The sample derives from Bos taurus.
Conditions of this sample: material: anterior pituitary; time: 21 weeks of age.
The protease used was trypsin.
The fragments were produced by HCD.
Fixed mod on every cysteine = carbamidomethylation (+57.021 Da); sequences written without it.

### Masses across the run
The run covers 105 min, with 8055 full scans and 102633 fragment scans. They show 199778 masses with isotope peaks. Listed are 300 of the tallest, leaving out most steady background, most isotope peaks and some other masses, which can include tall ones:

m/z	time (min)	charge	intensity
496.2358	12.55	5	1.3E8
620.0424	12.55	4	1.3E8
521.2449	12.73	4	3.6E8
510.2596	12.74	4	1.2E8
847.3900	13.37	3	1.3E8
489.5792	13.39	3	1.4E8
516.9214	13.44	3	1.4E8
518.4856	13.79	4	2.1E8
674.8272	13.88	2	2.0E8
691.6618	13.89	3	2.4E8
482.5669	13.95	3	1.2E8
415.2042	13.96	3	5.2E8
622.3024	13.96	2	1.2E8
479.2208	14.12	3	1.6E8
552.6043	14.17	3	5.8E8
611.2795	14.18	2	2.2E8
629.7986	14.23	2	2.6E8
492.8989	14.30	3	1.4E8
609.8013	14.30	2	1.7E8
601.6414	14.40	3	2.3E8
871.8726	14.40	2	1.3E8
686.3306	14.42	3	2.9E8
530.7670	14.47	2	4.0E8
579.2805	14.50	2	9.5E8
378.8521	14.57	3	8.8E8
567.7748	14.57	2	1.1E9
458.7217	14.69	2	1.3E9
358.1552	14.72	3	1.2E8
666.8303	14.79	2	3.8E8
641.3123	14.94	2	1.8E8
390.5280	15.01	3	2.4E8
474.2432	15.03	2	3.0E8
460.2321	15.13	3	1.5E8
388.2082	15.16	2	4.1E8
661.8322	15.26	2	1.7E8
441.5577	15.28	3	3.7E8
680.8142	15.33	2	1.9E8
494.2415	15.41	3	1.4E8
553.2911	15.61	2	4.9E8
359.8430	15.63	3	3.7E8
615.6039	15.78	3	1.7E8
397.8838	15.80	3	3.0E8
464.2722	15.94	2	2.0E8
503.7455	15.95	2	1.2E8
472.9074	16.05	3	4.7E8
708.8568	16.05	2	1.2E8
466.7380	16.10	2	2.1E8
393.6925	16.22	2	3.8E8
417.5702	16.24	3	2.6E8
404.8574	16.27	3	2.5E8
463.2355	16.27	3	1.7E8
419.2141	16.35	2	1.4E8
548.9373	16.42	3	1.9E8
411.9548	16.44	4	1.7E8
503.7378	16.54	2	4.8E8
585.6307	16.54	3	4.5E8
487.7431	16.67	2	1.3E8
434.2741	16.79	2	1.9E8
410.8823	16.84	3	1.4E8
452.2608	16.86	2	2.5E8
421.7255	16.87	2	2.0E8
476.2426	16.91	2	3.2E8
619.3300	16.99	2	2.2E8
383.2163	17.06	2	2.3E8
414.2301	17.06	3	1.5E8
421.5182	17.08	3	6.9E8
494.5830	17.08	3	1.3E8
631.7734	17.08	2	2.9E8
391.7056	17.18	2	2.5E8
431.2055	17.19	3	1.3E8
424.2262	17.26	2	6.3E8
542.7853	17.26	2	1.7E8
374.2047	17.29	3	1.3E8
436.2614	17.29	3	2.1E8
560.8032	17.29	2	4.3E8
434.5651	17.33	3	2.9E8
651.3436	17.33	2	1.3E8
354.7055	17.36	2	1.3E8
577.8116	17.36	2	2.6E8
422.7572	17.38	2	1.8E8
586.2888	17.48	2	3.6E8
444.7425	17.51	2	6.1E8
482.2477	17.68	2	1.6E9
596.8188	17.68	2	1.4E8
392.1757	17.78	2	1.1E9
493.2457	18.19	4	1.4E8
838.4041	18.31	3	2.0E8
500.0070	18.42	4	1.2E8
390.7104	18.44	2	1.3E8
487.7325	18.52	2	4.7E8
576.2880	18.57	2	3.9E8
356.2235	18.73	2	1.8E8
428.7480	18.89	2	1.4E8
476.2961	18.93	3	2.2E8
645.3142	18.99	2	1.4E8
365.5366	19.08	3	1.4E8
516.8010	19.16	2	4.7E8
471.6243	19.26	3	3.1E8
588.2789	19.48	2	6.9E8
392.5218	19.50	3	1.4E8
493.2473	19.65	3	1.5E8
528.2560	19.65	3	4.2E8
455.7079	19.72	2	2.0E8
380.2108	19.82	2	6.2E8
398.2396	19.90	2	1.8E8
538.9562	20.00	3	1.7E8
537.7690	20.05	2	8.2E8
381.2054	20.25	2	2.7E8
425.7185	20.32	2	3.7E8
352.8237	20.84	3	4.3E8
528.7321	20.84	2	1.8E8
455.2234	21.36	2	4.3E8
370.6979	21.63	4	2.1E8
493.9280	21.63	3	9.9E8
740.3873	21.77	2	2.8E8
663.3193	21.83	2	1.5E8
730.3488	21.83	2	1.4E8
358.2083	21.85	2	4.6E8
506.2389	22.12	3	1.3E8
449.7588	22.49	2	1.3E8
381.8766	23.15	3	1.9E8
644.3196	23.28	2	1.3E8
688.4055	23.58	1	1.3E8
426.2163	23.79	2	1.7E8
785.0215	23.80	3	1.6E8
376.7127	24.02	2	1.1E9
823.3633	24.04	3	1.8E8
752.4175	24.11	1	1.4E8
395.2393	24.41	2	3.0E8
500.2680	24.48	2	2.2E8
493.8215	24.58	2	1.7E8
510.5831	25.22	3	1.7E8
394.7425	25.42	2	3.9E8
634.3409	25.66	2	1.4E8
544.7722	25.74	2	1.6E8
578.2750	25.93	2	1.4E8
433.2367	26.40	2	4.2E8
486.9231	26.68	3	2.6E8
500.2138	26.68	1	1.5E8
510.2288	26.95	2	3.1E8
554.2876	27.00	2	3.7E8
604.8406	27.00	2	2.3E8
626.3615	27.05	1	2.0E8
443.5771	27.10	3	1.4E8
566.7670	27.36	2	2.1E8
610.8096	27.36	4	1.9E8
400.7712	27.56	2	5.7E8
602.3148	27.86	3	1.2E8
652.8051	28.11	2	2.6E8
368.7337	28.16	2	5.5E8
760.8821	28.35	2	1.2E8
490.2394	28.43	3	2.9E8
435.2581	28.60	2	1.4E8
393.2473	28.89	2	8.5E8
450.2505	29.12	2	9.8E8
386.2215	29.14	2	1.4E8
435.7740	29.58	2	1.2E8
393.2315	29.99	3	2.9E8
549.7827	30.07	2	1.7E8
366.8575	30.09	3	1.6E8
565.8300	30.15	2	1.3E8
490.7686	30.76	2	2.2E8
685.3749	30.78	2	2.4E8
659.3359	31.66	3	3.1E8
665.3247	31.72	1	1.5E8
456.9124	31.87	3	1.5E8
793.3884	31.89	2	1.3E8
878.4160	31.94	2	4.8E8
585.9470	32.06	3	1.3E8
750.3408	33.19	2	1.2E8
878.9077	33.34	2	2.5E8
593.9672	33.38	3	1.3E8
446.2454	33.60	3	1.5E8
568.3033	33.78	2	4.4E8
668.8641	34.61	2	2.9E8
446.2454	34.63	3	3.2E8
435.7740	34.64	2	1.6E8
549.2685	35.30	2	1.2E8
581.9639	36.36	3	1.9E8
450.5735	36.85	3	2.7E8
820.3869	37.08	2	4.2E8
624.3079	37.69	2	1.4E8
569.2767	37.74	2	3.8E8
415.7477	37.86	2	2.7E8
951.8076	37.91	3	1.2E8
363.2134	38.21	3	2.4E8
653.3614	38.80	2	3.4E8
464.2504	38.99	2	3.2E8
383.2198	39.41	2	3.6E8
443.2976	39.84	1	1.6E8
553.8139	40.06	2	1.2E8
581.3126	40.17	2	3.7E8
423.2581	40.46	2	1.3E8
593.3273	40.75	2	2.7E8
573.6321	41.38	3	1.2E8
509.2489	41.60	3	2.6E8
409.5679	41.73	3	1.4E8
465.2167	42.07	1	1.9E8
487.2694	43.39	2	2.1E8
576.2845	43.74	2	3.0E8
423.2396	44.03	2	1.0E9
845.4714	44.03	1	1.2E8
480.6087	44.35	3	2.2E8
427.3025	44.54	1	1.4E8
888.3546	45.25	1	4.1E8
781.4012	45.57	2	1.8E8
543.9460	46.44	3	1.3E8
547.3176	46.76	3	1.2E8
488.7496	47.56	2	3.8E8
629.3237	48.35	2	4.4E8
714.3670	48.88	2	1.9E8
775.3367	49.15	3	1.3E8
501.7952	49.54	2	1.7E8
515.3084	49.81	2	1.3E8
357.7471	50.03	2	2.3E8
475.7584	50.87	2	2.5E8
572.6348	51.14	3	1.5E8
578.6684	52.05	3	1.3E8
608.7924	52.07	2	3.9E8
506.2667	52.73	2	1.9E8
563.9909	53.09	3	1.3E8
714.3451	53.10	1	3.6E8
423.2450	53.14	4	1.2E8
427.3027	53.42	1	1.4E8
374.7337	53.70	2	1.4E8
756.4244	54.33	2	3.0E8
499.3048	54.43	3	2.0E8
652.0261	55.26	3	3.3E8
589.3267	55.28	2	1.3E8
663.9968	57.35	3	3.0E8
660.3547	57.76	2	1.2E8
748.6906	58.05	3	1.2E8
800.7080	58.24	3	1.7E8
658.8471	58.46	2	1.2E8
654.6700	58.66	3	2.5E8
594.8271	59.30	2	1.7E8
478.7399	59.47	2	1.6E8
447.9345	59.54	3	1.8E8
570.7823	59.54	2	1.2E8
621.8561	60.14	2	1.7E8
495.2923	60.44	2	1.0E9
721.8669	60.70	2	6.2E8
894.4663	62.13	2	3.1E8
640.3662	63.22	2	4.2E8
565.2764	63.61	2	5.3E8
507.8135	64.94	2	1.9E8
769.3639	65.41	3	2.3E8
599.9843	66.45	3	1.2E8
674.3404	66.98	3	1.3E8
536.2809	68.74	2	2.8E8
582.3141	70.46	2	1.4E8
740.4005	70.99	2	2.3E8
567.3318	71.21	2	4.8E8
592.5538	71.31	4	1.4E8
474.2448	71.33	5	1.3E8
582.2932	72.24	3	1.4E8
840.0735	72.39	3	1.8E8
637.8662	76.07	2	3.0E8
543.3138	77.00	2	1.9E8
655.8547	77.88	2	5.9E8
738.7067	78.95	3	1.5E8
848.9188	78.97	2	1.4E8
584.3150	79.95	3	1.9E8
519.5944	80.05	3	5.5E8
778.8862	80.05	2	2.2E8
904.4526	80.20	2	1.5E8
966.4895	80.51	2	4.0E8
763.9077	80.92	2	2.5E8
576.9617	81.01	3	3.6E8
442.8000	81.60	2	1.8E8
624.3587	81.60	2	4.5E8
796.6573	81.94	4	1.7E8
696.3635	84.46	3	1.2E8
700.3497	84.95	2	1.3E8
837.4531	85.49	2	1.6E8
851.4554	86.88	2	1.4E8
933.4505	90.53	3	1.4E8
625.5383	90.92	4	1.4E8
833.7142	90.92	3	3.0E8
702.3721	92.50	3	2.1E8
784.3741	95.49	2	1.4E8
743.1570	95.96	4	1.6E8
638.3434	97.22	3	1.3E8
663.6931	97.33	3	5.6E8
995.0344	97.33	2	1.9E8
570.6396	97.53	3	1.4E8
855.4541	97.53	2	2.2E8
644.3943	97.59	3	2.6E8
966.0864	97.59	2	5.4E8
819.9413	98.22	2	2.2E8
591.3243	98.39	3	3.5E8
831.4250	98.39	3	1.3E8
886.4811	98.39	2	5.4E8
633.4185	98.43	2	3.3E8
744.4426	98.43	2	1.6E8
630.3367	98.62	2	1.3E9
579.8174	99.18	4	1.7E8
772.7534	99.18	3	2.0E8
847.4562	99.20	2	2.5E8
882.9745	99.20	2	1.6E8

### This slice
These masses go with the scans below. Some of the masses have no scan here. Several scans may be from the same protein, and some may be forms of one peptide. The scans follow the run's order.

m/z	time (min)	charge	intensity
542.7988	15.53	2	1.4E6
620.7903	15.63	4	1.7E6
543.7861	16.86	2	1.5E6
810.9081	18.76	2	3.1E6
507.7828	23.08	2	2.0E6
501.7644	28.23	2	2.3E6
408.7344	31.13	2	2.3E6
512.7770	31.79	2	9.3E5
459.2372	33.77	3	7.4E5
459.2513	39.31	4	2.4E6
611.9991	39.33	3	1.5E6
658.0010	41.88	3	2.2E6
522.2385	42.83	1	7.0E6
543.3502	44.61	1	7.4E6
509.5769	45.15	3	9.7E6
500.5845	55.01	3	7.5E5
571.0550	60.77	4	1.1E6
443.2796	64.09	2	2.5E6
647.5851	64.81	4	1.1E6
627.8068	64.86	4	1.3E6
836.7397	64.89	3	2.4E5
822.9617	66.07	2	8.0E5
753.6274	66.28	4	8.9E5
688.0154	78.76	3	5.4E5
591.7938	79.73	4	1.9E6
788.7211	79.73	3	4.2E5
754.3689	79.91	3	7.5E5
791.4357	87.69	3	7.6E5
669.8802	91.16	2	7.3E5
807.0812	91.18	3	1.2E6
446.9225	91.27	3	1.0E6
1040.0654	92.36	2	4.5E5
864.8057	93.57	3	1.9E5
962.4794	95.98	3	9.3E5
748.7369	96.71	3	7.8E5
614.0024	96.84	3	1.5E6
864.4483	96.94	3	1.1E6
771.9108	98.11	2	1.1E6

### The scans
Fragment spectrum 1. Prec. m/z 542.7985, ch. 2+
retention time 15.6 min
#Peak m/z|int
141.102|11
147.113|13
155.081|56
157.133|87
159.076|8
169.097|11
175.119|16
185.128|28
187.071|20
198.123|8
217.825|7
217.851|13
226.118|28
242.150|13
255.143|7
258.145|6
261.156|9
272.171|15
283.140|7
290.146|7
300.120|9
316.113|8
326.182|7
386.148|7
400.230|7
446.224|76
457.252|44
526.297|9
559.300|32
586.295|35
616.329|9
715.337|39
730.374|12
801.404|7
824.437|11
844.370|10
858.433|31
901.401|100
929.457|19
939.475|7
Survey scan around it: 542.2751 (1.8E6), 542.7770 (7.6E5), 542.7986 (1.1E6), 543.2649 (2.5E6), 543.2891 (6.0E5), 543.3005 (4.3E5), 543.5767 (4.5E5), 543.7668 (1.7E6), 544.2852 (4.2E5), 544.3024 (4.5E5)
Fragment annotation: 147.113 [y1 +K]; 261.156 [y2 +N]; 526.297 [y5 +PPA]; 559.300 [b5]; 824.437 [b8 +PPA]; 255.143 [y5-NH3++]
Likeliest peptide: RFSPAPPANK - 90%
Source protein: Pseudouridine-5'-phosphatase (PUDP, A0AAA9T1S3)
Probably mixed in: ALGEEEGGAPR [z=2] - 175.119 [y1]; 185.128 [b2]; 242.150 [b3]; 272.171 [y2]; 400.230 [y4]; 457.252 [y5]; 586.295 [y6]; 715.337 [y7]; 901.401 [y9]

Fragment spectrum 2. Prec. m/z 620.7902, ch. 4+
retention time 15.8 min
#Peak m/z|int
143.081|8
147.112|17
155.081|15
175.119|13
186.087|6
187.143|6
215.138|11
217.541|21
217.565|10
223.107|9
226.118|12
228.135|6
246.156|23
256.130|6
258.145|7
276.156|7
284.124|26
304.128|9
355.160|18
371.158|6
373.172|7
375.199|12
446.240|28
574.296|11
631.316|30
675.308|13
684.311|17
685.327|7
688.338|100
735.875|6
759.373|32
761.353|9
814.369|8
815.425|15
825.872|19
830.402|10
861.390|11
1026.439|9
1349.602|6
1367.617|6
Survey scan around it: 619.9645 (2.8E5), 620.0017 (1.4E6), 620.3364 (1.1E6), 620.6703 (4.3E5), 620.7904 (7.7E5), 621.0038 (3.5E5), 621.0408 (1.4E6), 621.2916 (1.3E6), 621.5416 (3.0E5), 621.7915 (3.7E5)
Fragment annotation: 175.119 [y1 +R]; 246.156 [y2 +A]; 375.199 [y3 +E]; 446.240 [y4 +A]; 574.296 [y5 +Q]; 631.316 [y6 +G]; 688.338 [y7 +G]; 759.373 [y8 +A]; 685.327 [b6]; 814.369 [b7 +E]; 1367.617 [b12]; 684.311 [b12++]; 761.353 [b14++ +PG]; 825.872 [b15++ +E]; 861.390 [b16++ +A]; 1349.602 [b12-H2O]; 675.308 [b12-H2O++]; 143.081 [internal AA]; 155.081 [internal PG]; 186.087 [internal GQ]; 187.143 [internal TL-CO]; 215.138 [internal TL]; 284.124 [internal PGE]; 355.160 [internal PGEA]; 371.158 [internal SPGE]
Likeliest peptide: SPSRQEEHDTLSPGEAAGGQAEAR - 99%
Source protein: Cell growth regulator with EF hand domain protein 1 (CGREF1, Q24JZ6)

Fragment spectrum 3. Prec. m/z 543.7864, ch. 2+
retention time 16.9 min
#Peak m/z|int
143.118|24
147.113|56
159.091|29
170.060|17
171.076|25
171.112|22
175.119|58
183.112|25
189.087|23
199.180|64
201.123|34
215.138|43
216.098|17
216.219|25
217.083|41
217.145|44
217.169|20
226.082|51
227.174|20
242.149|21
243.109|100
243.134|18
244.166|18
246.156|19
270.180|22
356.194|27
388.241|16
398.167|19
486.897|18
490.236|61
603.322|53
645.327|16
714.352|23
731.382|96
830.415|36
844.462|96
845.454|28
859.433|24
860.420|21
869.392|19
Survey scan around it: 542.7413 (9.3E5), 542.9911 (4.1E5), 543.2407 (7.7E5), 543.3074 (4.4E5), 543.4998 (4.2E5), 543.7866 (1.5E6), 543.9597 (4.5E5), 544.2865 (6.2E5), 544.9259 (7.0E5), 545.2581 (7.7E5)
Fragment annotation: 175.119 [y1 +R]; 490.236 [y4 +SNN]; 603.322 [y5 +I]; 731.382 [y6 +Q]; 844.462 [y7 +L]; 243.109 [b2 +NQ]; 356.194 [b3 +L]; 714.352 [y6-NH3]; 226.082 [b2-NH3]; 183.112 [internal IS-H2O]; 201.123 [internal IS]; 242.149 [internal QL]
Likeliest peptide: NQLQISNNR - 99%
Source protein: Desmoplakin (DSP, E1BKT9)

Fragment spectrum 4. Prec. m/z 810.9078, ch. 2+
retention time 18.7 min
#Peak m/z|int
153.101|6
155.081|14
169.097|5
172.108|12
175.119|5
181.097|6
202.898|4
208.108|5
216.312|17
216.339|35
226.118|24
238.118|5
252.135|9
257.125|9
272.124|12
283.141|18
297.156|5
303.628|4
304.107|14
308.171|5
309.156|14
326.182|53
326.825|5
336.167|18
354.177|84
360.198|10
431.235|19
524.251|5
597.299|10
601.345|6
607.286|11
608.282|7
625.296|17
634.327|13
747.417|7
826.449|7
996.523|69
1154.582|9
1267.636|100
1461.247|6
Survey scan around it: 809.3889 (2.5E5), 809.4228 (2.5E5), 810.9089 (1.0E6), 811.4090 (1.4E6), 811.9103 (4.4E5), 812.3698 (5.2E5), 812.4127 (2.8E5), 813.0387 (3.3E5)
Fragment annotation: 175.119 [y1 +R]; 1154.582 [y13]; 1267.636 [y14 +P[Oxidation]]; 634.327 [y14++]; 297.156 [b4]; 354.177 [b5 +G]; 336.167 [b5-H2O]; 172.108 [a3]; 326.182 [a5]; 226.118 [internal GAP]; 283.141 [internal GPQ]
Likeliest peptide: AGAPGP[Oxidation]AGAIGPQGP[Oxidation]SGAR - 15%; or AGAPGP[Oxidation]AGAIGP[Oxidation]QGPSGAR - 15%; or PGGPPGAPSPERSTSAR - 10%
Source protein: Pulmonary surfactant-associated protein D (SFTPD, P35246), if the peptide is right

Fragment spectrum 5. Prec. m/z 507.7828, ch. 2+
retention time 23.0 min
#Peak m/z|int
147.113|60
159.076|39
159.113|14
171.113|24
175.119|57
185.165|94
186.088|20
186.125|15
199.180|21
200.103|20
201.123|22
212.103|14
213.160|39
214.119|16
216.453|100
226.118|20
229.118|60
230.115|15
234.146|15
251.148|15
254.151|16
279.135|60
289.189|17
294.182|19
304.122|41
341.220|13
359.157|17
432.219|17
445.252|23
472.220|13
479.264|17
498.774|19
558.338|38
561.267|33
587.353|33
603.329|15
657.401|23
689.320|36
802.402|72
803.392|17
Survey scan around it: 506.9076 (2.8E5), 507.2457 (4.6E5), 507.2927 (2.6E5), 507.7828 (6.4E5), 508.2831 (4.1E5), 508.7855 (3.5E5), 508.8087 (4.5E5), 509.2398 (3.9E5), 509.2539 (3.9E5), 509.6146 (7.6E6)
Fragment annotation: 175.119 [y1 +R]; 432.219 [y4 +EGA]; 561.267 [y5 +E]; 689.320 [y6 +Q]; 802.402 [y7 +L]; 213.160 [b2 +VL]; 185.165 [a2]; 498.774 [p-H2O++]
Likeliest peptide: VLLQEEGAR - 85%
Source protein: Desmoplakin (DSP, E1BKT9)

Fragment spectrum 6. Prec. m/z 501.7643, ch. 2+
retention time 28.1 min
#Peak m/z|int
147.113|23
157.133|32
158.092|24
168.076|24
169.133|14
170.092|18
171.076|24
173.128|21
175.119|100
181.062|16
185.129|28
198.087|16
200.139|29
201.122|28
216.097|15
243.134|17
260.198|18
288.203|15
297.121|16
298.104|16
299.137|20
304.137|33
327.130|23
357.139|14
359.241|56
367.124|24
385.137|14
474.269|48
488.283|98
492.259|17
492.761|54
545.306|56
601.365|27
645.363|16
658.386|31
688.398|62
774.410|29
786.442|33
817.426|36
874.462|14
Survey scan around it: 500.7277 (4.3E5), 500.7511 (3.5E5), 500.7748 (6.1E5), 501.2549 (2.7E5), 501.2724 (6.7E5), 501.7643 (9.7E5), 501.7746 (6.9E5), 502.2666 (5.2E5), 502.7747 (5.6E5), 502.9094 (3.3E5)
Fragment annotation: 175.119 [y1 +R]; 288.203 [y2 +L]; 359.241 [y3 +A]; 488.283 [y4 +E]; 601.365 [y5 +L]; 688.398 [y6 +S]; 874.462 [y8 +GE]; 168.076 [b2-H2O]; 297.121 [b3-H2O]; 298.104 [b3-NH3]; 385.137 [b4-NH3]; 158.092 [a2]; 492.761 [p-H2O++]; 157.133 [internal AL-CO]; 173.128 [internal SL-CO]; 185.129 [internal AL]; 201.122 [internal SL]; 243.134 [internal LE]
Likeliest peptide: QGESLEALR - 99%
Source protein: Cytoskeleton associated protein 4 (CKAP4, F1ME65)

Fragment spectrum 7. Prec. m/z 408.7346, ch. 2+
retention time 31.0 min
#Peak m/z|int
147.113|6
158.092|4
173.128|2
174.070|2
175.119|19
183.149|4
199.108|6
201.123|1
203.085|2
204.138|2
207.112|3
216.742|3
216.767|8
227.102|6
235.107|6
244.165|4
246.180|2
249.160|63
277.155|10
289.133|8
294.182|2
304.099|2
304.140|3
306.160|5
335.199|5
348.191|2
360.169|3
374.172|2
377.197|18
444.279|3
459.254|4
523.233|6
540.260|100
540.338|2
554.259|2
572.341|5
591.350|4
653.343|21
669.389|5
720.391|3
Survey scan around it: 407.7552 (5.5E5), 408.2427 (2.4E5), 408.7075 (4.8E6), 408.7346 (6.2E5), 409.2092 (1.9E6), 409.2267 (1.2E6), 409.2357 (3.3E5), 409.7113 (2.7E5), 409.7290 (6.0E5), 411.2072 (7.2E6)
Fragment annotation: 147.113 [y1 +K]; 244.165 [y2 +P]; 459.254 [y4 +NT]; 572.341 [y5 +I]; 669.389 [y6 +P]; 335.199 [y6++]
Likeliest peptide: FPINTPK - 90%
Source protein: Asparagine synthetase [glutamine-hydrolyzing] (ASNS, Q1LZA3)

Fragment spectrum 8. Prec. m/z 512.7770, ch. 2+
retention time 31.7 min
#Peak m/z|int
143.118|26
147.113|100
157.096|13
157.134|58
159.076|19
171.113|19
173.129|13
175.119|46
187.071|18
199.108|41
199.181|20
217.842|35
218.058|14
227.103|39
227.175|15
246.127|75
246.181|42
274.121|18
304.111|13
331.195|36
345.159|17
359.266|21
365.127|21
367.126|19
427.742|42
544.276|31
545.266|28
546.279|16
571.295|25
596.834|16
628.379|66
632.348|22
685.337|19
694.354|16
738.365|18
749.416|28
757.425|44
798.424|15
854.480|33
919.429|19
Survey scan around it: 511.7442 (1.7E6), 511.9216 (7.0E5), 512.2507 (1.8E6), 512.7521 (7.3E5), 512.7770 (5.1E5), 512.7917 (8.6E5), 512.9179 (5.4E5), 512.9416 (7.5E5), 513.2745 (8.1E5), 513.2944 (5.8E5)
Fragment annotation: 147.113 [y1 +K]; 331.195 [y3 +PS]; 694.354 [b6]
Likeliest peptide: KGDFVFPSK - 85%
Source protein: Putative helicase MOV-10 (MOV10, Q0V8H6)

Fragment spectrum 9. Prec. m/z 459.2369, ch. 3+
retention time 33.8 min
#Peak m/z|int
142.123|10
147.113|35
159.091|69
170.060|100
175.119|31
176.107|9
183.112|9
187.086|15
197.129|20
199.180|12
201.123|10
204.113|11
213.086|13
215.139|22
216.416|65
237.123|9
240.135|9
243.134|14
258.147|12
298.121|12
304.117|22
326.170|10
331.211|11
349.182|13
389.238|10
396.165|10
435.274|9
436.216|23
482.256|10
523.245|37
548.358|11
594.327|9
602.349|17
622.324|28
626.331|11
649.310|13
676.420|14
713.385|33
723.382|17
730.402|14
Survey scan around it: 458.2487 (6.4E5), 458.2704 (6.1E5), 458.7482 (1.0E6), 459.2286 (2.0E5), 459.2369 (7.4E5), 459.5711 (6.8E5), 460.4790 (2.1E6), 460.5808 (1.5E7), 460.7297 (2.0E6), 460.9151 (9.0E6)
Fragment annotation: 175.119 [y1 +R]; 349.182 [y3 +SS]; 436.216 [y4 +S]; 523.245 [y5 +S]; 622.324 [y6 +V]; 626.331 [b5]; 396.165 [b3-H2O]
Likeliest peptide: EFHIVQVSSSSR - 99%
Source protein: Trafficking protein particle complex subunit 8 (TRAPPC8, A0A3Q1N5L8)

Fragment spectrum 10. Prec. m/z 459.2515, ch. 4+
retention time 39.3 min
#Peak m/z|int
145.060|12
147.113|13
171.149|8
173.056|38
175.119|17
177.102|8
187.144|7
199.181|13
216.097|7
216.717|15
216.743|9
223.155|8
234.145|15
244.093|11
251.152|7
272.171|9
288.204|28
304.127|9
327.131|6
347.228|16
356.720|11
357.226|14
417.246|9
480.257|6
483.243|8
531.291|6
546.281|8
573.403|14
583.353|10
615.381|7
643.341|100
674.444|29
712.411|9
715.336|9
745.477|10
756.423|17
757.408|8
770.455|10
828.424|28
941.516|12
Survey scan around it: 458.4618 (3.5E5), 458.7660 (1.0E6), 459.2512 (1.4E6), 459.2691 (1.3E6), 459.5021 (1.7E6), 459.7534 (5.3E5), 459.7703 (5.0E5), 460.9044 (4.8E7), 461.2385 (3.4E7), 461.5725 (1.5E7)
Fragment annotation: 175.119 [y1 +R]; 288.204 [y2 +I]; 417.246 [y3 +E]; 546.281 [y4 +E]; 643.341 [y5 +P]; 756.423 [y6 +L]; 583.353 [b5]; 712.411 [b6 +E]; 941.516 [b9 +SAA]; 199.181 [a2]
Likeliest peptide: ILRAEESAAHLPEEIR - 99%
Source protein: Cytoskeleton associated protein 4 (CKAP4, F1ME65)

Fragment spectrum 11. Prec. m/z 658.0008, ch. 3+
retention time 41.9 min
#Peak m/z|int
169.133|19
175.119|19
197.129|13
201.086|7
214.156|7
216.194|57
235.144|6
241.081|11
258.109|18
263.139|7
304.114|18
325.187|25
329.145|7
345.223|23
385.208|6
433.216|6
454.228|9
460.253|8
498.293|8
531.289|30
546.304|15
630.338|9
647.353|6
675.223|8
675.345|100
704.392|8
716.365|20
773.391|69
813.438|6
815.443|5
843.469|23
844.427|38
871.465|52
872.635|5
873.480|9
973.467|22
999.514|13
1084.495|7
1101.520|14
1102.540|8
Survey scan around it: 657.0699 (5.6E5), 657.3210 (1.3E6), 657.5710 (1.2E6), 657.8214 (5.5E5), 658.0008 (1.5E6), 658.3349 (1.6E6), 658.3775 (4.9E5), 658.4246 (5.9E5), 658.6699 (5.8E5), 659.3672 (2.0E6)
Fragment annotation: 175.119 [y1 +R]; 345.223 [y3 +AV]; 460.253 [y4 +D]; 531.289 [y5 +A]; 716.365 [y7 +GQ]; 773.391 [y8 +G]; 844.427 [y9 +A]; 973.467 [y10 +E]; 1101.520 [y11 +Q]; 433.216 [b3 +REF]; 546.304 [b4 +L]; 675.345 [b5 +E]; 871.465 [b7 +PV]; 999.514 [b8 +Q]; 1084.495 [y11-NH3]; 647.353 [a5]; 843.469 [a7]; 169.133 [internal PV-CO]; 197.129 [internal PV]; 201.086 [internal EA]; 258.109 [internal QE]; 325.187 [internal PVQ]; 329.145 [internal QEA]; 454.228 [internal EPVQ]
Likeliest peptide: REFLEPVQEAGGQADAVR - 99%
Source protein: Cell growth regulator with EF hand domain protein 1 (CGREF1, Q24JZ6)

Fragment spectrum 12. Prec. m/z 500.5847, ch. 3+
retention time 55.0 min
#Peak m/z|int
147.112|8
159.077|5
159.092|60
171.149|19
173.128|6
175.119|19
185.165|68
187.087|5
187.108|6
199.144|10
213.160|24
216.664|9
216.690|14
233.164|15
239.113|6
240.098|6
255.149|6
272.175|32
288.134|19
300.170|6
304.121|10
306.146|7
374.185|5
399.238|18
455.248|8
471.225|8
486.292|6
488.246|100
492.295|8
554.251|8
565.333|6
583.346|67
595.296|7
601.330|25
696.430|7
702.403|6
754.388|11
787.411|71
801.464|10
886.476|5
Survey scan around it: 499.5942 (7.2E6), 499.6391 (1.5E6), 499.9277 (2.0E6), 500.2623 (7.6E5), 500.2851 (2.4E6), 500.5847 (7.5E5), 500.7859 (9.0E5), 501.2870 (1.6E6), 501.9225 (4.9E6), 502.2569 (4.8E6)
Fragment annotation: 175.119 [y1 +R]; 492.295 [y4 +FLG]; 754.388 [y6 +FD]; 488.246 [y8-NH3++]; 239.113 [b2-H2O]; 240.098 [b2-NH3]
Likeliest peptide: QQGPPTHFDFLGR - 90%
Source protein: Protein phosphatase 1 regulatory subunit 13 like (PPP1R13L, F6RNH4)

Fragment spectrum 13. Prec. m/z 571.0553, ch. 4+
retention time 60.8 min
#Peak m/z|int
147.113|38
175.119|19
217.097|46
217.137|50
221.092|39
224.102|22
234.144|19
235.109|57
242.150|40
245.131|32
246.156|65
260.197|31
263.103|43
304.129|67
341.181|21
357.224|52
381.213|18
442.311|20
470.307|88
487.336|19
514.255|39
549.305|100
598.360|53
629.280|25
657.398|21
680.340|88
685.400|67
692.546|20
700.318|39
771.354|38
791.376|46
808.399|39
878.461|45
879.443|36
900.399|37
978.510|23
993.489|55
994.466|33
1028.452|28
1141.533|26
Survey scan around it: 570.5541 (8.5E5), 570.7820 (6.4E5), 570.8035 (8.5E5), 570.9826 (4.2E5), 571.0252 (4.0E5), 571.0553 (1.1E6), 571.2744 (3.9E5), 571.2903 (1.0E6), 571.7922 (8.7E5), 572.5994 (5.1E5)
Fragment annotation: 175.119 [y1 +R]; 246.156 [y2 +A]; 514.255 [y4 +MH]; 629.280 [y5 +D]; 700.318 [y6 +A]; 771.354 [y7 +A]; 900.399 [y8 +E]; 1028.452 [y9 +Q]; 1141.533 [y10 +L]; 357.224 [b3 +RTV]; 470.307 [b4 +I]; 598.360 [b5 +Q]; 685.400 [b6 +S]; 442.311 [a4]; 657.398 [a6]; 341.181 [internal PSGV]
Likeliest peptide: RTVIQSPSGVILQEAADMHAR isolated at M+2 - 99%
Source protein: Desmoplakin (DSP, E1BKT9)

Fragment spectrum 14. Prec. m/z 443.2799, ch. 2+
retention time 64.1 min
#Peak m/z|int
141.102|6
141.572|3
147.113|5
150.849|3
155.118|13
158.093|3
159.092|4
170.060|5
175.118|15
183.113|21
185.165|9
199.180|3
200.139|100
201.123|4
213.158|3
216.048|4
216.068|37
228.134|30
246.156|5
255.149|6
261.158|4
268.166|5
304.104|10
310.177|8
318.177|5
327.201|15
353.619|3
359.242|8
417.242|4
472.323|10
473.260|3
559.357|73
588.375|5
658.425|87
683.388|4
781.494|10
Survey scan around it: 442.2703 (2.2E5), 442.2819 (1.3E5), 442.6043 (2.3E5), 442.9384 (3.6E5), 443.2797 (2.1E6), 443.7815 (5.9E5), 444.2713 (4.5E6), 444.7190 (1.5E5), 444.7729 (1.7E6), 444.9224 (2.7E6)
Fragment annotation: 175.118 [y1 +R]; 246.156 [y2 +A]; 359.242 [y3 +L]; 472.323 [y4 +L]; 559.357 [y5 +S]; 658.425 [y6 +V]; 228.134 [b2 +NL]; 327.201 [b3 +V]; 158.093 [y1-NH3]; 310.177 [b3-NH3]; 200.139 [a2]; 183.113 [internal SL-H2O]; 185.165 [internal LV-CO]; 201.123 [internal SL]; 213.158 [internal LV]
Likeliest peptide: NLVSLLAR - 95%
Source protein: Alpha-L-iduronidase (IDUA, E1BDR2)

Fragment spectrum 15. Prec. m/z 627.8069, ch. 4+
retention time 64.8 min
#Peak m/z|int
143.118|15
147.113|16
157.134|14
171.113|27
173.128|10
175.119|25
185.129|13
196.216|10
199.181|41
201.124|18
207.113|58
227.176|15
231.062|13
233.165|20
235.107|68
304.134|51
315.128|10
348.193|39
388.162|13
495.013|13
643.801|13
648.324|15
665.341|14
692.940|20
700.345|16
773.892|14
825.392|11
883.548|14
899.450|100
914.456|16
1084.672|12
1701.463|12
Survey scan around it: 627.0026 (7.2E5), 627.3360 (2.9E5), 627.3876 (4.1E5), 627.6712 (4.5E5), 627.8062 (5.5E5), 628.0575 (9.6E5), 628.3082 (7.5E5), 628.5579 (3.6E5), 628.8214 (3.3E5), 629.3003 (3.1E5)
Fragment annotation: 175.119 [y1 +R]; 665.341 [y5]; 899.450 [y7 +PH]; 643.801 [y10++ +SYH]; 700.345 [y11++ +L]; 773.892 [y12++ +F]; 235.107 [b2 +YA]; 348.193 [b3 +L]; 207.113 [a2]; 157.134 [internal AL-CO]; 173.128 [internal LS-CO]; 185.129 [internal AL]; 199.181 [internal LL-CO]; 201.124 [internal LS]; 227.176 [internal LL]; 388.162 [internal SYH]
Likeliest peptide: YALLSNDNAFLSYHPHQFSQR - 90%
Source protein: Alpha-L-iduronidase (IDUA, E1BDR2)

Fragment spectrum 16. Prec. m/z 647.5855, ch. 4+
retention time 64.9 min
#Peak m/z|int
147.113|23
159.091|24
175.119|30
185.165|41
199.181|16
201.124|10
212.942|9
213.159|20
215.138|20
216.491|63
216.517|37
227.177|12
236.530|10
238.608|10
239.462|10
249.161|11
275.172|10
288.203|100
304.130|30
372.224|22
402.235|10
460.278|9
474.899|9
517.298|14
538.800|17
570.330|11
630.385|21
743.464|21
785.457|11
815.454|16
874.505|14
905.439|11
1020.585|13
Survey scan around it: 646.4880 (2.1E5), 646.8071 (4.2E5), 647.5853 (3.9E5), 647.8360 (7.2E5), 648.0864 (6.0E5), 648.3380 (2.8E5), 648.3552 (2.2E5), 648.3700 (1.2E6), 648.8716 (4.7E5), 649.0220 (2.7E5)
Fragment annotation: 147.113 [y1 +K]; 275.172 [y2 +Q]; 517.298 [y4 +EL]; 630.385 [y5 +I]; 743.464 [y6 +L]; 874.505 [y7 +M]; 213.159 [b2 +VI]; 185.165 [a2]; 159.091 [immonium W]
Likeliest peptide: VIETNRENDKQEAWMLIELQK - 90%
Source protein: Desmoplakin (DSP, E1BKT9)

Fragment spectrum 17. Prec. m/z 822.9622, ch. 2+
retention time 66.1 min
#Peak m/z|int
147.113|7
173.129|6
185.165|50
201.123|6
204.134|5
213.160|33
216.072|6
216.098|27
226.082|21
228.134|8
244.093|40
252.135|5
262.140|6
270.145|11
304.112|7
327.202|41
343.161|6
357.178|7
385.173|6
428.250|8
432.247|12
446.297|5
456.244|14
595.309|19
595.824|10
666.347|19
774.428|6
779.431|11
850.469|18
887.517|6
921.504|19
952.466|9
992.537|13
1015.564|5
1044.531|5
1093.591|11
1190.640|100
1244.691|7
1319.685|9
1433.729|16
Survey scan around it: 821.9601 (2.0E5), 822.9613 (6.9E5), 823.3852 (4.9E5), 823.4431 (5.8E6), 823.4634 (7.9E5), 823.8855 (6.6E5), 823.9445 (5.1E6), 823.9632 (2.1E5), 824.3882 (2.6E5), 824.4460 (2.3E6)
Fragment annotation: 147.113 [y1 +K]; 446.297 [y4 +SIV]; 774.428 [y7 +EQA]; 887.517 [y8 +L]; 1015.564 [y9 +Q]; 1244.691 [y11 +TQ]; 201.123 [b2 +VT]; 270.145 [b3-H2O]; 173.129 [a2]
Likeliest peptide: VTSLTQQLEQASIVK - 90%
Source protein: Desmoplakin (DSP, E1BKT9)
Probably mixed in: VINEPTAAALAYGLDK [z=2] - 213.160 [b2]; 262.140 [y2]; 327.202 [b3]; 432.247 [y4]; 456.244 [b4]; 595.309 [y5]; 666.347 [y6]; 779.431 [y7]; 850.469 [y8]; 921.504 [y9]; 992.537 [y10]; 1093.591 [y11]; 1190.640 [y12]; 1319.685 [y13]; 1433.729 [y14]

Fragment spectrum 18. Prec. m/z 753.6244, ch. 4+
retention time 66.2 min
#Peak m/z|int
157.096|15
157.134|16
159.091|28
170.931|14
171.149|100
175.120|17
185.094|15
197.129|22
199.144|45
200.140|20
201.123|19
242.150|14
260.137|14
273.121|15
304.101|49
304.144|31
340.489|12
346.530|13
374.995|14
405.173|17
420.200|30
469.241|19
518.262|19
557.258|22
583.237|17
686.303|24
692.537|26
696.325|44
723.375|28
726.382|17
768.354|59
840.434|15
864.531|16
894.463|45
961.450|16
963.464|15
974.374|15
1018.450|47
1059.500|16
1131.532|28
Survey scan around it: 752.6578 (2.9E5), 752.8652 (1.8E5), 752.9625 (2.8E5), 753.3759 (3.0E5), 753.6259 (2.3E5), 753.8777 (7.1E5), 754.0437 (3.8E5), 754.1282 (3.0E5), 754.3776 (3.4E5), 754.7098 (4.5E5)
Fragment annotation: 175.120 [y1 +R]; 420.200 [y4 +GMG]; 557.258 [y5 +H]; 686.303 [y6 +E]; 1018.450 [y9 +GFQ]; 1131.532 [y10 +L]; 768.354 [y14++]; 961.450 [y18++]; 1059.500 [y20++ +PV]; 199.144 [b2 +VV]; 894.463 [b8]; 171.149 [a2]; 197.129 [internal PV]; 201.123 [internal VT]; 405.173 [internal FQE]; 518.262 [internal PSGYL]
Likeliest peptide: VVTSEQHIPVSAN[Deamidated]LPSGYLGFQEHGMGR - 90%
Source protein: Dedicator of cytokinesis 9 (DOCK9, A0AAA9SXQ9)

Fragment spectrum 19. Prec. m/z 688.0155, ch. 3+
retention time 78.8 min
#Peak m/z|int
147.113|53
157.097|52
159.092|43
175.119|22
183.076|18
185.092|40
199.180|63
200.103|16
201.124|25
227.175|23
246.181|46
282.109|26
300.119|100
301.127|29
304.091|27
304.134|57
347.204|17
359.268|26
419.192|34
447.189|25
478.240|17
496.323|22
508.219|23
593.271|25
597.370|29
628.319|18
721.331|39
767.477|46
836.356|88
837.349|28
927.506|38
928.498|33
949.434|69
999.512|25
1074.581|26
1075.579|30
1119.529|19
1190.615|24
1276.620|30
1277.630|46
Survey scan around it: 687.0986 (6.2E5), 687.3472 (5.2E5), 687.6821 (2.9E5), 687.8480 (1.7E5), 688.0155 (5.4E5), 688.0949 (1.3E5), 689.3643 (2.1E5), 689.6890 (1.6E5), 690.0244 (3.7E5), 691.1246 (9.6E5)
Fragment annotation: 175.119 [y1 +R]; 347.204 [y3 +AT]; 478.240 [y4 +M]; 593.271 [y5 +D]; 721.331 [y6 +Q]; 836.356 [y7 +D]; 949.434 [y8 +I]; 201.124 [b2 +LS]; 999.512 [b10]; 304.134 [internal MAT]
Likeliest peptide: LSLQDAVSQGLIDQDMATR isolated at M+1 - 99%
Source protein: Desmoplakin (DSP, E1BKT9)

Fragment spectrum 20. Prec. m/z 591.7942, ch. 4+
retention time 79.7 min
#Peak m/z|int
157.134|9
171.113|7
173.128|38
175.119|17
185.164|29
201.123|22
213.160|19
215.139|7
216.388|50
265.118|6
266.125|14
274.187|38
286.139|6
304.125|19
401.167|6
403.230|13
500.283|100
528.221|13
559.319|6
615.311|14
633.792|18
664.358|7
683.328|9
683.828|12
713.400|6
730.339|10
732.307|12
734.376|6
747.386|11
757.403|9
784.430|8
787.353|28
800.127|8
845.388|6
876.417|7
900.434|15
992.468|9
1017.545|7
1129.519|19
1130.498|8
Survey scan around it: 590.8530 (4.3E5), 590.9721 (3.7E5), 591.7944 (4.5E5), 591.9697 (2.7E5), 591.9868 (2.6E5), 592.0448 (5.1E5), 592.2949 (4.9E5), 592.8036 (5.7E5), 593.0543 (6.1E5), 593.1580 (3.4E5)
Fragment annotation: 175.119 [y1 +R]; 274.187 [y2 +V]; 403.230 [y3 +E]; 500.283 [y4 +P]; 615.311 [y5 +D]; 730.339 [y6 +D]; 787.353 [y7 +G]; 900.434 [y8 +L]; 266.125 [b2 +HQ]; 528.221 [b4 +DF]; 732.307 [b6 +FG]; 845.388 [b7 +L]; 992.468 [b8 +F]; 1129.519 [b9 +H]; 633.792 [b10++ +H]; 683.328 [b11++ +V]; 171.113 [internal GL]; 185.164 [internal VL-CO]; 213.160 [internal VL]; 286.139 [internal LGD]; 401.167 [internal LGDD]; 683.828 [b11++ M+1]
Likeliest peptide: HQDFFGLFHHVVLGDDPEVR - 99%
Source protein: Pseudouridine-5'-phosphatase (PUDP, A0AAA9T1S3)

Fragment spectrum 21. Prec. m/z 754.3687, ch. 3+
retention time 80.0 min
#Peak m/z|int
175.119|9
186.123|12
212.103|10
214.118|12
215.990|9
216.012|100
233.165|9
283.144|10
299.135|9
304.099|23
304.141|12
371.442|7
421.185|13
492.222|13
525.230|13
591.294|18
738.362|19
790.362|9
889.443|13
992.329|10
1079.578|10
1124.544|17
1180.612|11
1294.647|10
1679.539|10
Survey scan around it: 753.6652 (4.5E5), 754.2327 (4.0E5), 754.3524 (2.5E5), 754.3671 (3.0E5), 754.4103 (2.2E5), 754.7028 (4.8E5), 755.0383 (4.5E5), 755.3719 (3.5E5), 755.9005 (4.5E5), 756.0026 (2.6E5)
Fragment annotation: 421.185 [y4]; 492.222 [y5 +A]; 591.294 [y6 +V]; 738.362 [y7 +F]; 1124.544 [y11]; 212.103 [b2 +PN]; 299.135 [b3 +S]; 525.230 [b5 +PE]; 889.443 [b9]; 186.123 [y2-H2O]
Likeliest peptide: PNSPEPPAVFTGDTLFVAGCGK - 90%
Source protein: Hydroxyacylglutathione hydrolase, mitochondrial (HAGH, Q3B7M2)

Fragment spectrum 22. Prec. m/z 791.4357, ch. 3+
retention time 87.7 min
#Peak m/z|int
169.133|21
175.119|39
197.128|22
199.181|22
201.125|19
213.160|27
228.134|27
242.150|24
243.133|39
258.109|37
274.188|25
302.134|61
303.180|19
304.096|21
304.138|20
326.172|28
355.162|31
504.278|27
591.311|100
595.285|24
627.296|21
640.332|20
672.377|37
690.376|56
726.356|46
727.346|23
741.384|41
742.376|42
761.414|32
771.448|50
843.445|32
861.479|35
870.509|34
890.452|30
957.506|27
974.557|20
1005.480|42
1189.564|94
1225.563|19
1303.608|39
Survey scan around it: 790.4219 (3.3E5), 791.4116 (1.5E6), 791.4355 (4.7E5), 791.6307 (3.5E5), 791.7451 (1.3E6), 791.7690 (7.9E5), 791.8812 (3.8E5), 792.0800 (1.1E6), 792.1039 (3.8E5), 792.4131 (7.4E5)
Fragment annotation: 175.119 [y1 +R]; 303.180 [y2 +Q]; 672.377 [y5 +QQI]; 771.448 [y6 +V]; 870.509 [y7 +V]; 861.479 [b9]; 974.557 [b10 +L]
Likeliest peptide: KGAGSSIFILEQEAAVVQQIQR - 90%
Source protein: Alpha-L-iduronidase (IDUA, E1BDR2)

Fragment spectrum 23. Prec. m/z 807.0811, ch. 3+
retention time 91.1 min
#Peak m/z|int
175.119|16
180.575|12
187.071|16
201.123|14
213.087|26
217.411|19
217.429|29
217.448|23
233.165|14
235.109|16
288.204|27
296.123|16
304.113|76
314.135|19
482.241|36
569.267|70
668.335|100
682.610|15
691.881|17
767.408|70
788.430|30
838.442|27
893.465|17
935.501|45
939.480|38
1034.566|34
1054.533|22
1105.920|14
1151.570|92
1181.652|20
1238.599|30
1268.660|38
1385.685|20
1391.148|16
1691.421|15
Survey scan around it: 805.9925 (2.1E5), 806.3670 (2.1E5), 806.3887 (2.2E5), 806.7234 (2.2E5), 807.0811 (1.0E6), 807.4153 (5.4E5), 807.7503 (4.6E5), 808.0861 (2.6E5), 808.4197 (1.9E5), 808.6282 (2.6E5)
Fragment annotation: 175.119 [y1 +R]; 482.241 [y4 +GSY]; 569.267 [y5 +S]; 668.335 [y6 +V]; 767.408 [y7 +V]; 838.442 [y8 +A]; 939.480 [y9 +T]; 1054.533 [y10 +D]; 1151.570 [y11 +P]; 1238.599 [y12 +S]; 1385.685 [y13 +F]; 788.430 [b7]; 935.501 [b8 +F]; 1034.566 [b9 +V]; 1181.652 [b10 +F]; 1268.660 [b11 +S]; 213.087 [internal PD]; 235.109 [internal FS]; 296.123 [internal PDT-H2O]; 314.135 [internal PDT]
Likeliest peptide: KPSTFNLFVFSPDTAVVSGSYR - 99%
Source protein: Alpha-L-iduronidase (IDUA, E1BDR2)

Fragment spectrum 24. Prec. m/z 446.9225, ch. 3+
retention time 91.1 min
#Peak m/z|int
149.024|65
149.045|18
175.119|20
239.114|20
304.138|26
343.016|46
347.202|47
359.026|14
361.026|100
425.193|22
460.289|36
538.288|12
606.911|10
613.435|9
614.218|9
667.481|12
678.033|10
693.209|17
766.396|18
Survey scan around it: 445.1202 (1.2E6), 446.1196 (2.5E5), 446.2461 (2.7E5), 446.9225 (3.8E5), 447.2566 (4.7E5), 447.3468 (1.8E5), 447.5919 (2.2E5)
Fragment annotation: 175.119 [y1 +R]; 347.202 [y3 +TA]; 460.289 [y4 +I]; 239.114 [b2 +TH]; 425.193 [b3 +W]; 766.396 [b6 +LLD]
Likeliest peptide: THWLLDLITAR - 99%
Source protein: Alpha-L-iduronidase (IDUA, E1BDR2)

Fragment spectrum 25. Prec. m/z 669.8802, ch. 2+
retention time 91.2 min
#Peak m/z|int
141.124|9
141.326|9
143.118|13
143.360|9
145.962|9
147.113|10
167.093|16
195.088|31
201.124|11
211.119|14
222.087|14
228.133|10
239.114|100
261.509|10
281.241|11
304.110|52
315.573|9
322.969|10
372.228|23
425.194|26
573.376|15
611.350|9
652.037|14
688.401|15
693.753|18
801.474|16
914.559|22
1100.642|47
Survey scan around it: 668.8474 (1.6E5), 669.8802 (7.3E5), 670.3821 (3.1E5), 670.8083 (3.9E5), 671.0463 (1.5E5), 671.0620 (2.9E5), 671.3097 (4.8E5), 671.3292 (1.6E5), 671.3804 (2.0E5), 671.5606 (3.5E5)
Fragment annotation: 573.376 [y5]; 688.401 [y6 +D]; 801.474 [y7 +L]; 914.559 [y8 +L]; 1100.642 [y9 +W]; 239.114 [b2 +TH]; 425.194 [b3 +W]; 211.119 [a2]
Likeliest peptide: THWLLDLITAR - 99%
Source protein: Alpha-L-iduronidase (IDUA, E1BDR2)

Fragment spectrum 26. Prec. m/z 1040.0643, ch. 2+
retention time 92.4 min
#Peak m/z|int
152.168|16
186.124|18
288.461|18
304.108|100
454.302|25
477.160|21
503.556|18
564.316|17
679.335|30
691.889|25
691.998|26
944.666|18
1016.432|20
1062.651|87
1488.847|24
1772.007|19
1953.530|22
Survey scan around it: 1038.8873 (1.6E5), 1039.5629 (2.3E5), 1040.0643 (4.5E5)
Fragment annotation: 454.302 [y4]; 1062.651 [y10]; 477.160 [b4]
Likeliest peptide: MEDTLVNNVPLPSTLPLPK isolated at M+1 - 60%
Source protein: Proline rich coiled-coil 2C (PRRC2C, G3X6B2), if the peptide is right

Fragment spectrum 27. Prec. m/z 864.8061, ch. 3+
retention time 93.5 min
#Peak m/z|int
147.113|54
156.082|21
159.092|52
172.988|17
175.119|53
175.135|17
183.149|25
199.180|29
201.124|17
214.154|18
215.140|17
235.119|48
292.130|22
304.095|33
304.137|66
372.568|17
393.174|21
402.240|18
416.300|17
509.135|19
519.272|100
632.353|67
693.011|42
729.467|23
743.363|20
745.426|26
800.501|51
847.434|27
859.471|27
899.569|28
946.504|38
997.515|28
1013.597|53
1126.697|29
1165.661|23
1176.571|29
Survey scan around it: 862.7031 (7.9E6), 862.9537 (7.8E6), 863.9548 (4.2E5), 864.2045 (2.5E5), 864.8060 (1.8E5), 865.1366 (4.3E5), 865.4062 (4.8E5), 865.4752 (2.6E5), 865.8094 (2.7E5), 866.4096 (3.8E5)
Fragment annotation: 175.119 [y1 +R]; 402.240 [y3 +LN]; 729.467 [y6 +TLL]; 800.501 [y7 +A]; 899.569 [y8 +V]; 1013.597 [y9 +N]; 1126.697 [y10 +I]; 292.130 [b3 +SGF]; 393.174 [b4 +T]; 847.434 [b16++]
Likeliest peptide: SGFTPLHIAAHYGNINVATLLLNR - 90%
Source protein: Ankyrin 3 (ANK3, A0AAA9TB66)

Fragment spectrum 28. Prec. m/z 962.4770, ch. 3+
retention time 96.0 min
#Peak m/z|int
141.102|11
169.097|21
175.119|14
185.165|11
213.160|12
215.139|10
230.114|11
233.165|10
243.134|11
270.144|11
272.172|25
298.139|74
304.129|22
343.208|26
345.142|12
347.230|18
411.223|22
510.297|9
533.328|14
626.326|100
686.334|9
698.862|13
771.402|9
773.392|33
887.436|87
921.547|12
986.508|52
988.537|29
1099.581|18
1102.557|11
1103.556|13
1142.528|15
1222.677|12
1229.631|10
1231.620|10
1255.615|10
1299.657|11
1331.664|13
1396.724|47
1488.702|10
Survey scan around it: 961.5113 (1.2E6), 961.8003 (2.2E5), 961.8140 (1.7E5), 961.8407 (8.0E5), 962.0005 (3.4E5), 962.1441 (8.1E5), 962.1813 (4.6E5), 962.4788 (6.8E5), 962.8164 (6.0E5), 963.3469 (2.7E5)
Fragment annotation: 175.119 [y1 +R]; 272.172 [y2 +P]; 343.208 [y3 +A]; 626.326 [y6 +PGE]; 773.392 [y7 +F]; 887.436 [y8 +N]; 986.508 [y9 +V]; 1099.581 [y10 +L]; 1299.657 [y12 +AE]; 1396.724 [y13 +P]; 698.862 [y13++]; 213.160 [b2 +VL]; 686.334 [b6]; 1142.528 [b11]; 1255.615 [b12 +L]; 185.165 [a2]; 141.102 [internal PA-CO]; 169.097 [internal PA]; 215.139 [internal LE-CO]; 230.114 [internal TQ]; 243.134 [internal LE]; 270.144 [internal TPA]; 298.139 [internal PAE]; 345.142 [internal TQD]; 411.223 [internal PAEL]
Likeliest peptide: VLETQDLNGDGLMTPAELVNFPGEAPR isolated at M+2 - 95%
Source protein: Cell growth regulator with EF hand domain protein 1 (CGREF1, Q24JZ6)

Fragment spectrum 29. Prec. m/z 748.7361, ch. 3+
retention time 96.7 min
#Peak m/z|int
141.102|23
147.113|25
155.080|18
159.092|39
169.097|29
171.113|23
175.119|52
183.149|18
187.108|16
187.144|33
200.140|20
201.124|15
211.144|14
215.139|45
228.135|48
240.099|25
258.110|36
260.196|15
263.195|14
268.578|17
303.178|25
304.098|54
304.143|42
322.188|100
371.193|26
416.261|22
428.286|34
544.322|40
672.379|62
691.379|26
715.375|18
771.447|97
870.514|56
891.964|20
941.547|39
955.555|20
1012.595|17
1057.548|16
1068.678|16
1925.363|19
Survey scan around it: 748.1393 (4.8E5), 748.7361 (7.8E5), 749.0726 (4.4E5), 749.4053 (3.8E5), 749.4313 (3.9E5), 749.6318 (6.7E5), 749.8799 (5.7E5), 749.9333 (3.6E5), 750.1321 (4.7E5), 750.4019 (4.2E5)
Relative to scan 22, this peptide measures about 128.10 Da lighter. The peaks in common include that scan's y1, y2, y5, y6 and y7.
Fragment annotation: 175.119 [y1 +R]; 303.178 [y2 +Q]; 416.261 [y3 +I]; 544.322 [y4 +Q]; 672.379 [y5 +Q]; 771.447 [y6 +V]; 870.514 [y7 +V]; 941.547 [y8 +A]; 1012.595 [y9 +A]; 715.375 [b8-H2O]; 371.193 [internal LEQ]
Likeliest peptide: GAGSSIFILEQEAAVVQQIQR - 90%
Source protein: Alpha-L-iduronidase (IDUA, E1BDR2)

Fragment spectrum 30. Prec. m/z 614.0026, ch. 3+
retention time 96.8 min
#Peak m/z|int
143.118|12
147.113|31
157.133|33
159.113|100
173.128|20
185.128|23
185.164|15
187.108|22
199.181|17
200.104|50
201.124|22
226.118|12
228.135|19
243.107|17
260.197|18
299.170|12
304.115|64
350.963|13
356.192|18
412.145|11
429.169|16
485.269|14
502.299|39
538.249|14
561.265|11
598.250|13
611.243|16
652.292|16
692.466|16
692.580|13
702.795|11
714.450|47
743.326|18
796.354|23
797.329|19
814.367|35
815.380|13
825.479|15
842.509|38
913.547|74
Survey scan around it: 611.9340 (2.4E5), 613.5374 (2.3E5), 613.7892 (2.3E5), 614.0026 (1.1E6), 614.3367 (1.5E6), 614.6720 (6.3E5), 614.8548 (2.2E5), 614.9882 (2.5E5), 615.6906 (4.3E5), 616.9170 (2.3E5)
Fragment annotation: 147.113 [y1 +K]; 260.197 [y2 +L]; 502.299 [y4 +NQ]; 714.450 [y6 +VL]; 842.509 [y7 +Q]; 913.547 [y8 +A]; 187.108 [b2 +SV]; 743.326 [b7]; 814.367 [b8 +A]; 485.269 [y4-NH3]; 825.479 [y7-NH3]; 598.250 [b6-NH3]; 796.354 [b8-H2O]; 159.113 [a2]; 157.133 [internal AI-CO]; 185.128 [internal AI]; 200.104 [internal AQ]; 228.135 [internal VQ]; 243.107 [internal QN]; 299.170 [internal AQV]; 356.192 [internal LNQ]
Likeliest peptide: SVQNDAQAIAQVLNQLK - 99%
Source protein: Desmoplakin (DSP, E1BKT9)

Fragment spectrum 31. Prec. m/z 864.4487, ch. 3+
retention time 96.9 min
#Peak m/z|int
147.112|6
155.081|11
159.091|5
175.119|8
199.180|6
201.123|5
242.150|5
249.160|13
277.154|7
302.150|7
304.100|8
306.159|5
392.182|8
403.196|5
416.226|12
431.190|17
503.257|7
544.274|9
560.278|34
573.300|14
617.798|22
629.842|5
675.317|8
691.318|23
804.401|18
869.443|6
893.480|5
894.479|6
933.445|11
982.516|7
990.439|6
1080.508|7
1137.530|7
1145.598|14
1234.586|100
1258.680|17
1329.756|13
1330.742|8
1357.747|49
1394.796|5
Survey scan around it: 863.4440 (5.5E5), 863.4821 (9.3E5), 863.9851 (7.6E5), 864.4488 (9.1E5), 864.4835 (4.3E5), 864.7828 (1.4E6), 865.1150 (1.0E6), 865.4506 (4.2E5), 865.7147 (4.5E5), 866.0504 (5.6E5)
Fragment annotation: 175.119 [y1 +R]; 416.226 [y4 +PSG]; 503.257 [y5 +S]; 560.278 [y6 +G]; 691.318 [y7 +M]; 804.401 [y8 +L]; 933.445 [y9 +E]; 1080.508 [y10 +F]; 1137.530 [y11 +G]; 1234.586 [y12 +P]; 617.798 [y12++]; 277.154 [b2 +YL]; 392.182 [b3 +D]; 1145.598 [b9]; 573.300 [b9++]; 1258.680 [b10 +L]; 629.842 [b10++]; 1357.747 [b11 +V]; 249.160 [a2]; 1329.756 [a11]; 155.081 [internal PG]; 242.150 [internal QL]; 302.150 [internal PGF]; 431.190 [internal PGFE]; 544.274 [internal PGFEL]; 675.317 [internal PGFELM]
Likeliest peptide: YLDLLRENQLVPGFELMGSPSGR - 99%
Source protein: Alpha-L-iduronidase (IDUA, E1BDR2)

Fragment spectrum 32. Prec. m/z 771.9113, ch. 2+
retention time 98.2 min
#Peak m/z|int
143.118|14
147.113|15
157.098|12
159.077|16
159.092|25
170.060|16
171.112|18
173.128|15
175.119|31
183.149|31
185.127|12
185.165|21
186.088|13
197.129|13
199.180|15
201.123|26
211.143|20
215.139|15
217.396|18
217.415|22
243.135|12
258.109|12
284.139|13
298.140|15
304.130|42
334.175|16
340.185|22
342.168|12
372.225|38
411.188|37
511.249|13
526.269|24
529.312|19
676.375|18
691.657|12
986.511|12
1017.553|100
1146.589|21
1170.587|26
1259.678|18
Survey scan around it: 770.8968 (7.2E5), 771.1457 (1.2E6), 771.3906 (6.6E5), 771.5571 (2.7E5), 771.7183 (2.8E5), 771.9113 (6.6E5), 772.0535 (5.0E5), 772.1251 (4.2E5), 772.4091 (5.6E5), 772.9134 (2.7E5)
Fragment annotation: 175.119 [y1 +R]; 529.312 [y5]; 676.375 [y6 +F]; 1017.553 [y9 +PML]; 1146.589 [y10 +E]; 1259.678 [y11 +L]; 284.139 [b2 +WP]; 526.269 [b4 +LE]; 340.185 [internal PLE]; 159.092 [immonium W]
Likeliest peptide: WPLEPMLFPVASR - 99%
Source protein: Putative helicase MOV-10 (MOV10, Q0V8H6)

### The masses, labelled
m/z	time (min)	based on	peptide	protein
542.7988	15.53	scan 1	RFSPAPPANK	PUDP
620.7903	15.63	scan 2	SPSRQEEHDTLSPGEAAGGQAEAR	CGREF1
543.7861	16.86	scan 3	NQLQISNNR	DSP
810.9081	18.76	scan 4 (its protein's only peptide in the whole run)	AGAPGP[Oxidation]AGAIGPQGP[Oxidation]SGAR (only a guess)	SFTPD, if the peptide is right (rests on one peptide)
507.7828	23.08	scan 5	VLLQEEGAR	DSP
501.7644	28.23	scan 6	QGESLEALR	CKAP4
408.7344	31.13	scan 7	FPINTPK	ASNS
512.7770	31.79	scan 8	KGDFVFPSK	MOV10
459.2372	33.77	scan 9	EFHIVQVSSSSR	TRAPPC8
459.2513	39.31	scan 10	ILRAEESAAHLPEEIR	CKAP4
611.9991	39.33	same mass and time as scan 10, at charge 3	ILRAEESAAHLPEEIR	CKAP4
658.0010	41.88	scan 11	REFLEPVQEAGGQADAVR	CGREF1
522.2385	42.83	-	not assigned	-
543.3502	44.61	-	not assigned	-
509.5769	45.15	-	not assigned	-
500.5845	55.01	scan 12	QQGPPTHFDFLGR	PPP1R13L
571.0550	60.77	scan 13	RTVIQSPSGVILQEAADMHAR isolated at M+2	DSP
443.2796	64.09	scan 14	NLVSLLAR	IDUA
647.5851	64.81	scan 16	VIETNRENDKQEAWMLIELQK	DSP
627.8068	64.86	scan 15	YALLSNDNAFLSYHPHQFSQR	IDUA
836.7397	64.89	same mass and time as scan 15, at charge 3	YALLSNDNAFLSYHPHQFSQR	IDUA
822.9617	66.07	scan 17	VTSLTQQLEQASIVK	DSP
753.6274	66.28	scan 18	VVTSEQHIPVSAN[Deamidated]LPSGYLGFQEHGMGR	DOCK9
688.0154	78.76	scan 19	LSLQDAVSQGLIDQDMATR isolated at M+1	DSP
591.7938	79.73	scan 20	HQDFFGLFHHVVLGDDPEVR	PUDP
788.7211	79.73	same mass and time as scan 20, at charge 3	HQDFFGLFHHVVLGDDPEVR	PUDP
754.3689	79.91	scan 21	PNSPEPPAVFTGDTLFVAGCGK	HAGH
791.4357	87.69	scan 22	KGAGSSIFILEQEAAVVQQIQR	IDUA
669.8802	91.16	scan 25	THWLLDLITAR	IDUA
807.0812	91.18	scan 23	KPSTFNLFVFSPDTAVVSGSYR	IDUA
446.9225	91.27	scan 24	THWLLDLITAR	IDUA
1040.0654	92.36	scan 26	MEDTLVNNVPLPSTLPLPK isolated at M+1 (uncertain)	PRRC2C, if the peptide is right
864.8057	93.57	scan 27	SGFTPLHIAAHYGNINVATLLLNR	ANK3
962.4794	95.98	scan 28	VLETQDLNGDGLMTPAELVNFPGEAPR isolated at M+2	CGREF1
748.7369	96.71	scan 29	GAGSSIFILEQEAAVVQQIQR	IDUA
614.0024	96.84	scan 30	SVQNDAQAIAQVLNQLK	DSP
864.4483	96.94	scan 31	YLDLLRENQLVPGFELMGSPSGR	IDUA
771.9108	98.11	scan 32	WPLEPMLFPVASR	MOV10

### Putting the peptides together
- Scans 1 and 20: 2 peptides of Pseudouridine-5'-phosphatase (PUDP, A0AAA9T1S3). These scans cover residues 167-186 and 201-210 of its 268 residues.
- Scans 2, 11 and 28: 3 peptides of Cell growth regulator with EF hand domain protein 1 (CGREF1, Q24JZ6). These scans cover residues 122-148 and 170-211 of its 262 residues.
- Scans 3, 5, 13, 16, 17, 19 and 30: 7 peptides of Desmoplakin (DSP, E1BKT9). These scans cover residues 664-684, 721-737, 992-1012, 1186-1194, 1622-1636, 1764-1772 and 2687-2705 of its 2889 residues.
- Scans 6 and 10: 2 peptides of Cytoskeleton associated protein 4 (CKAP4, F1ME65). These scans cover residues 346-361 and 420-428 of its 589 residues.
- Scans 8 and 32: 2 peptides of Putative helicase MOV-10 (MOV10, Q0V8H6). These scans cover residues 467-479 and 602-610 of its 1003 residues.
- Scans 14, 15, 22, 23, 24, 25, 29 and 31: 7 peptides of Alpha-L-iduronidase (IDUA, E1BDR2). These scans cover residues 89-99, 116-138, 153-160, 263-284, 342-362 and 597-618 of its 651 residues.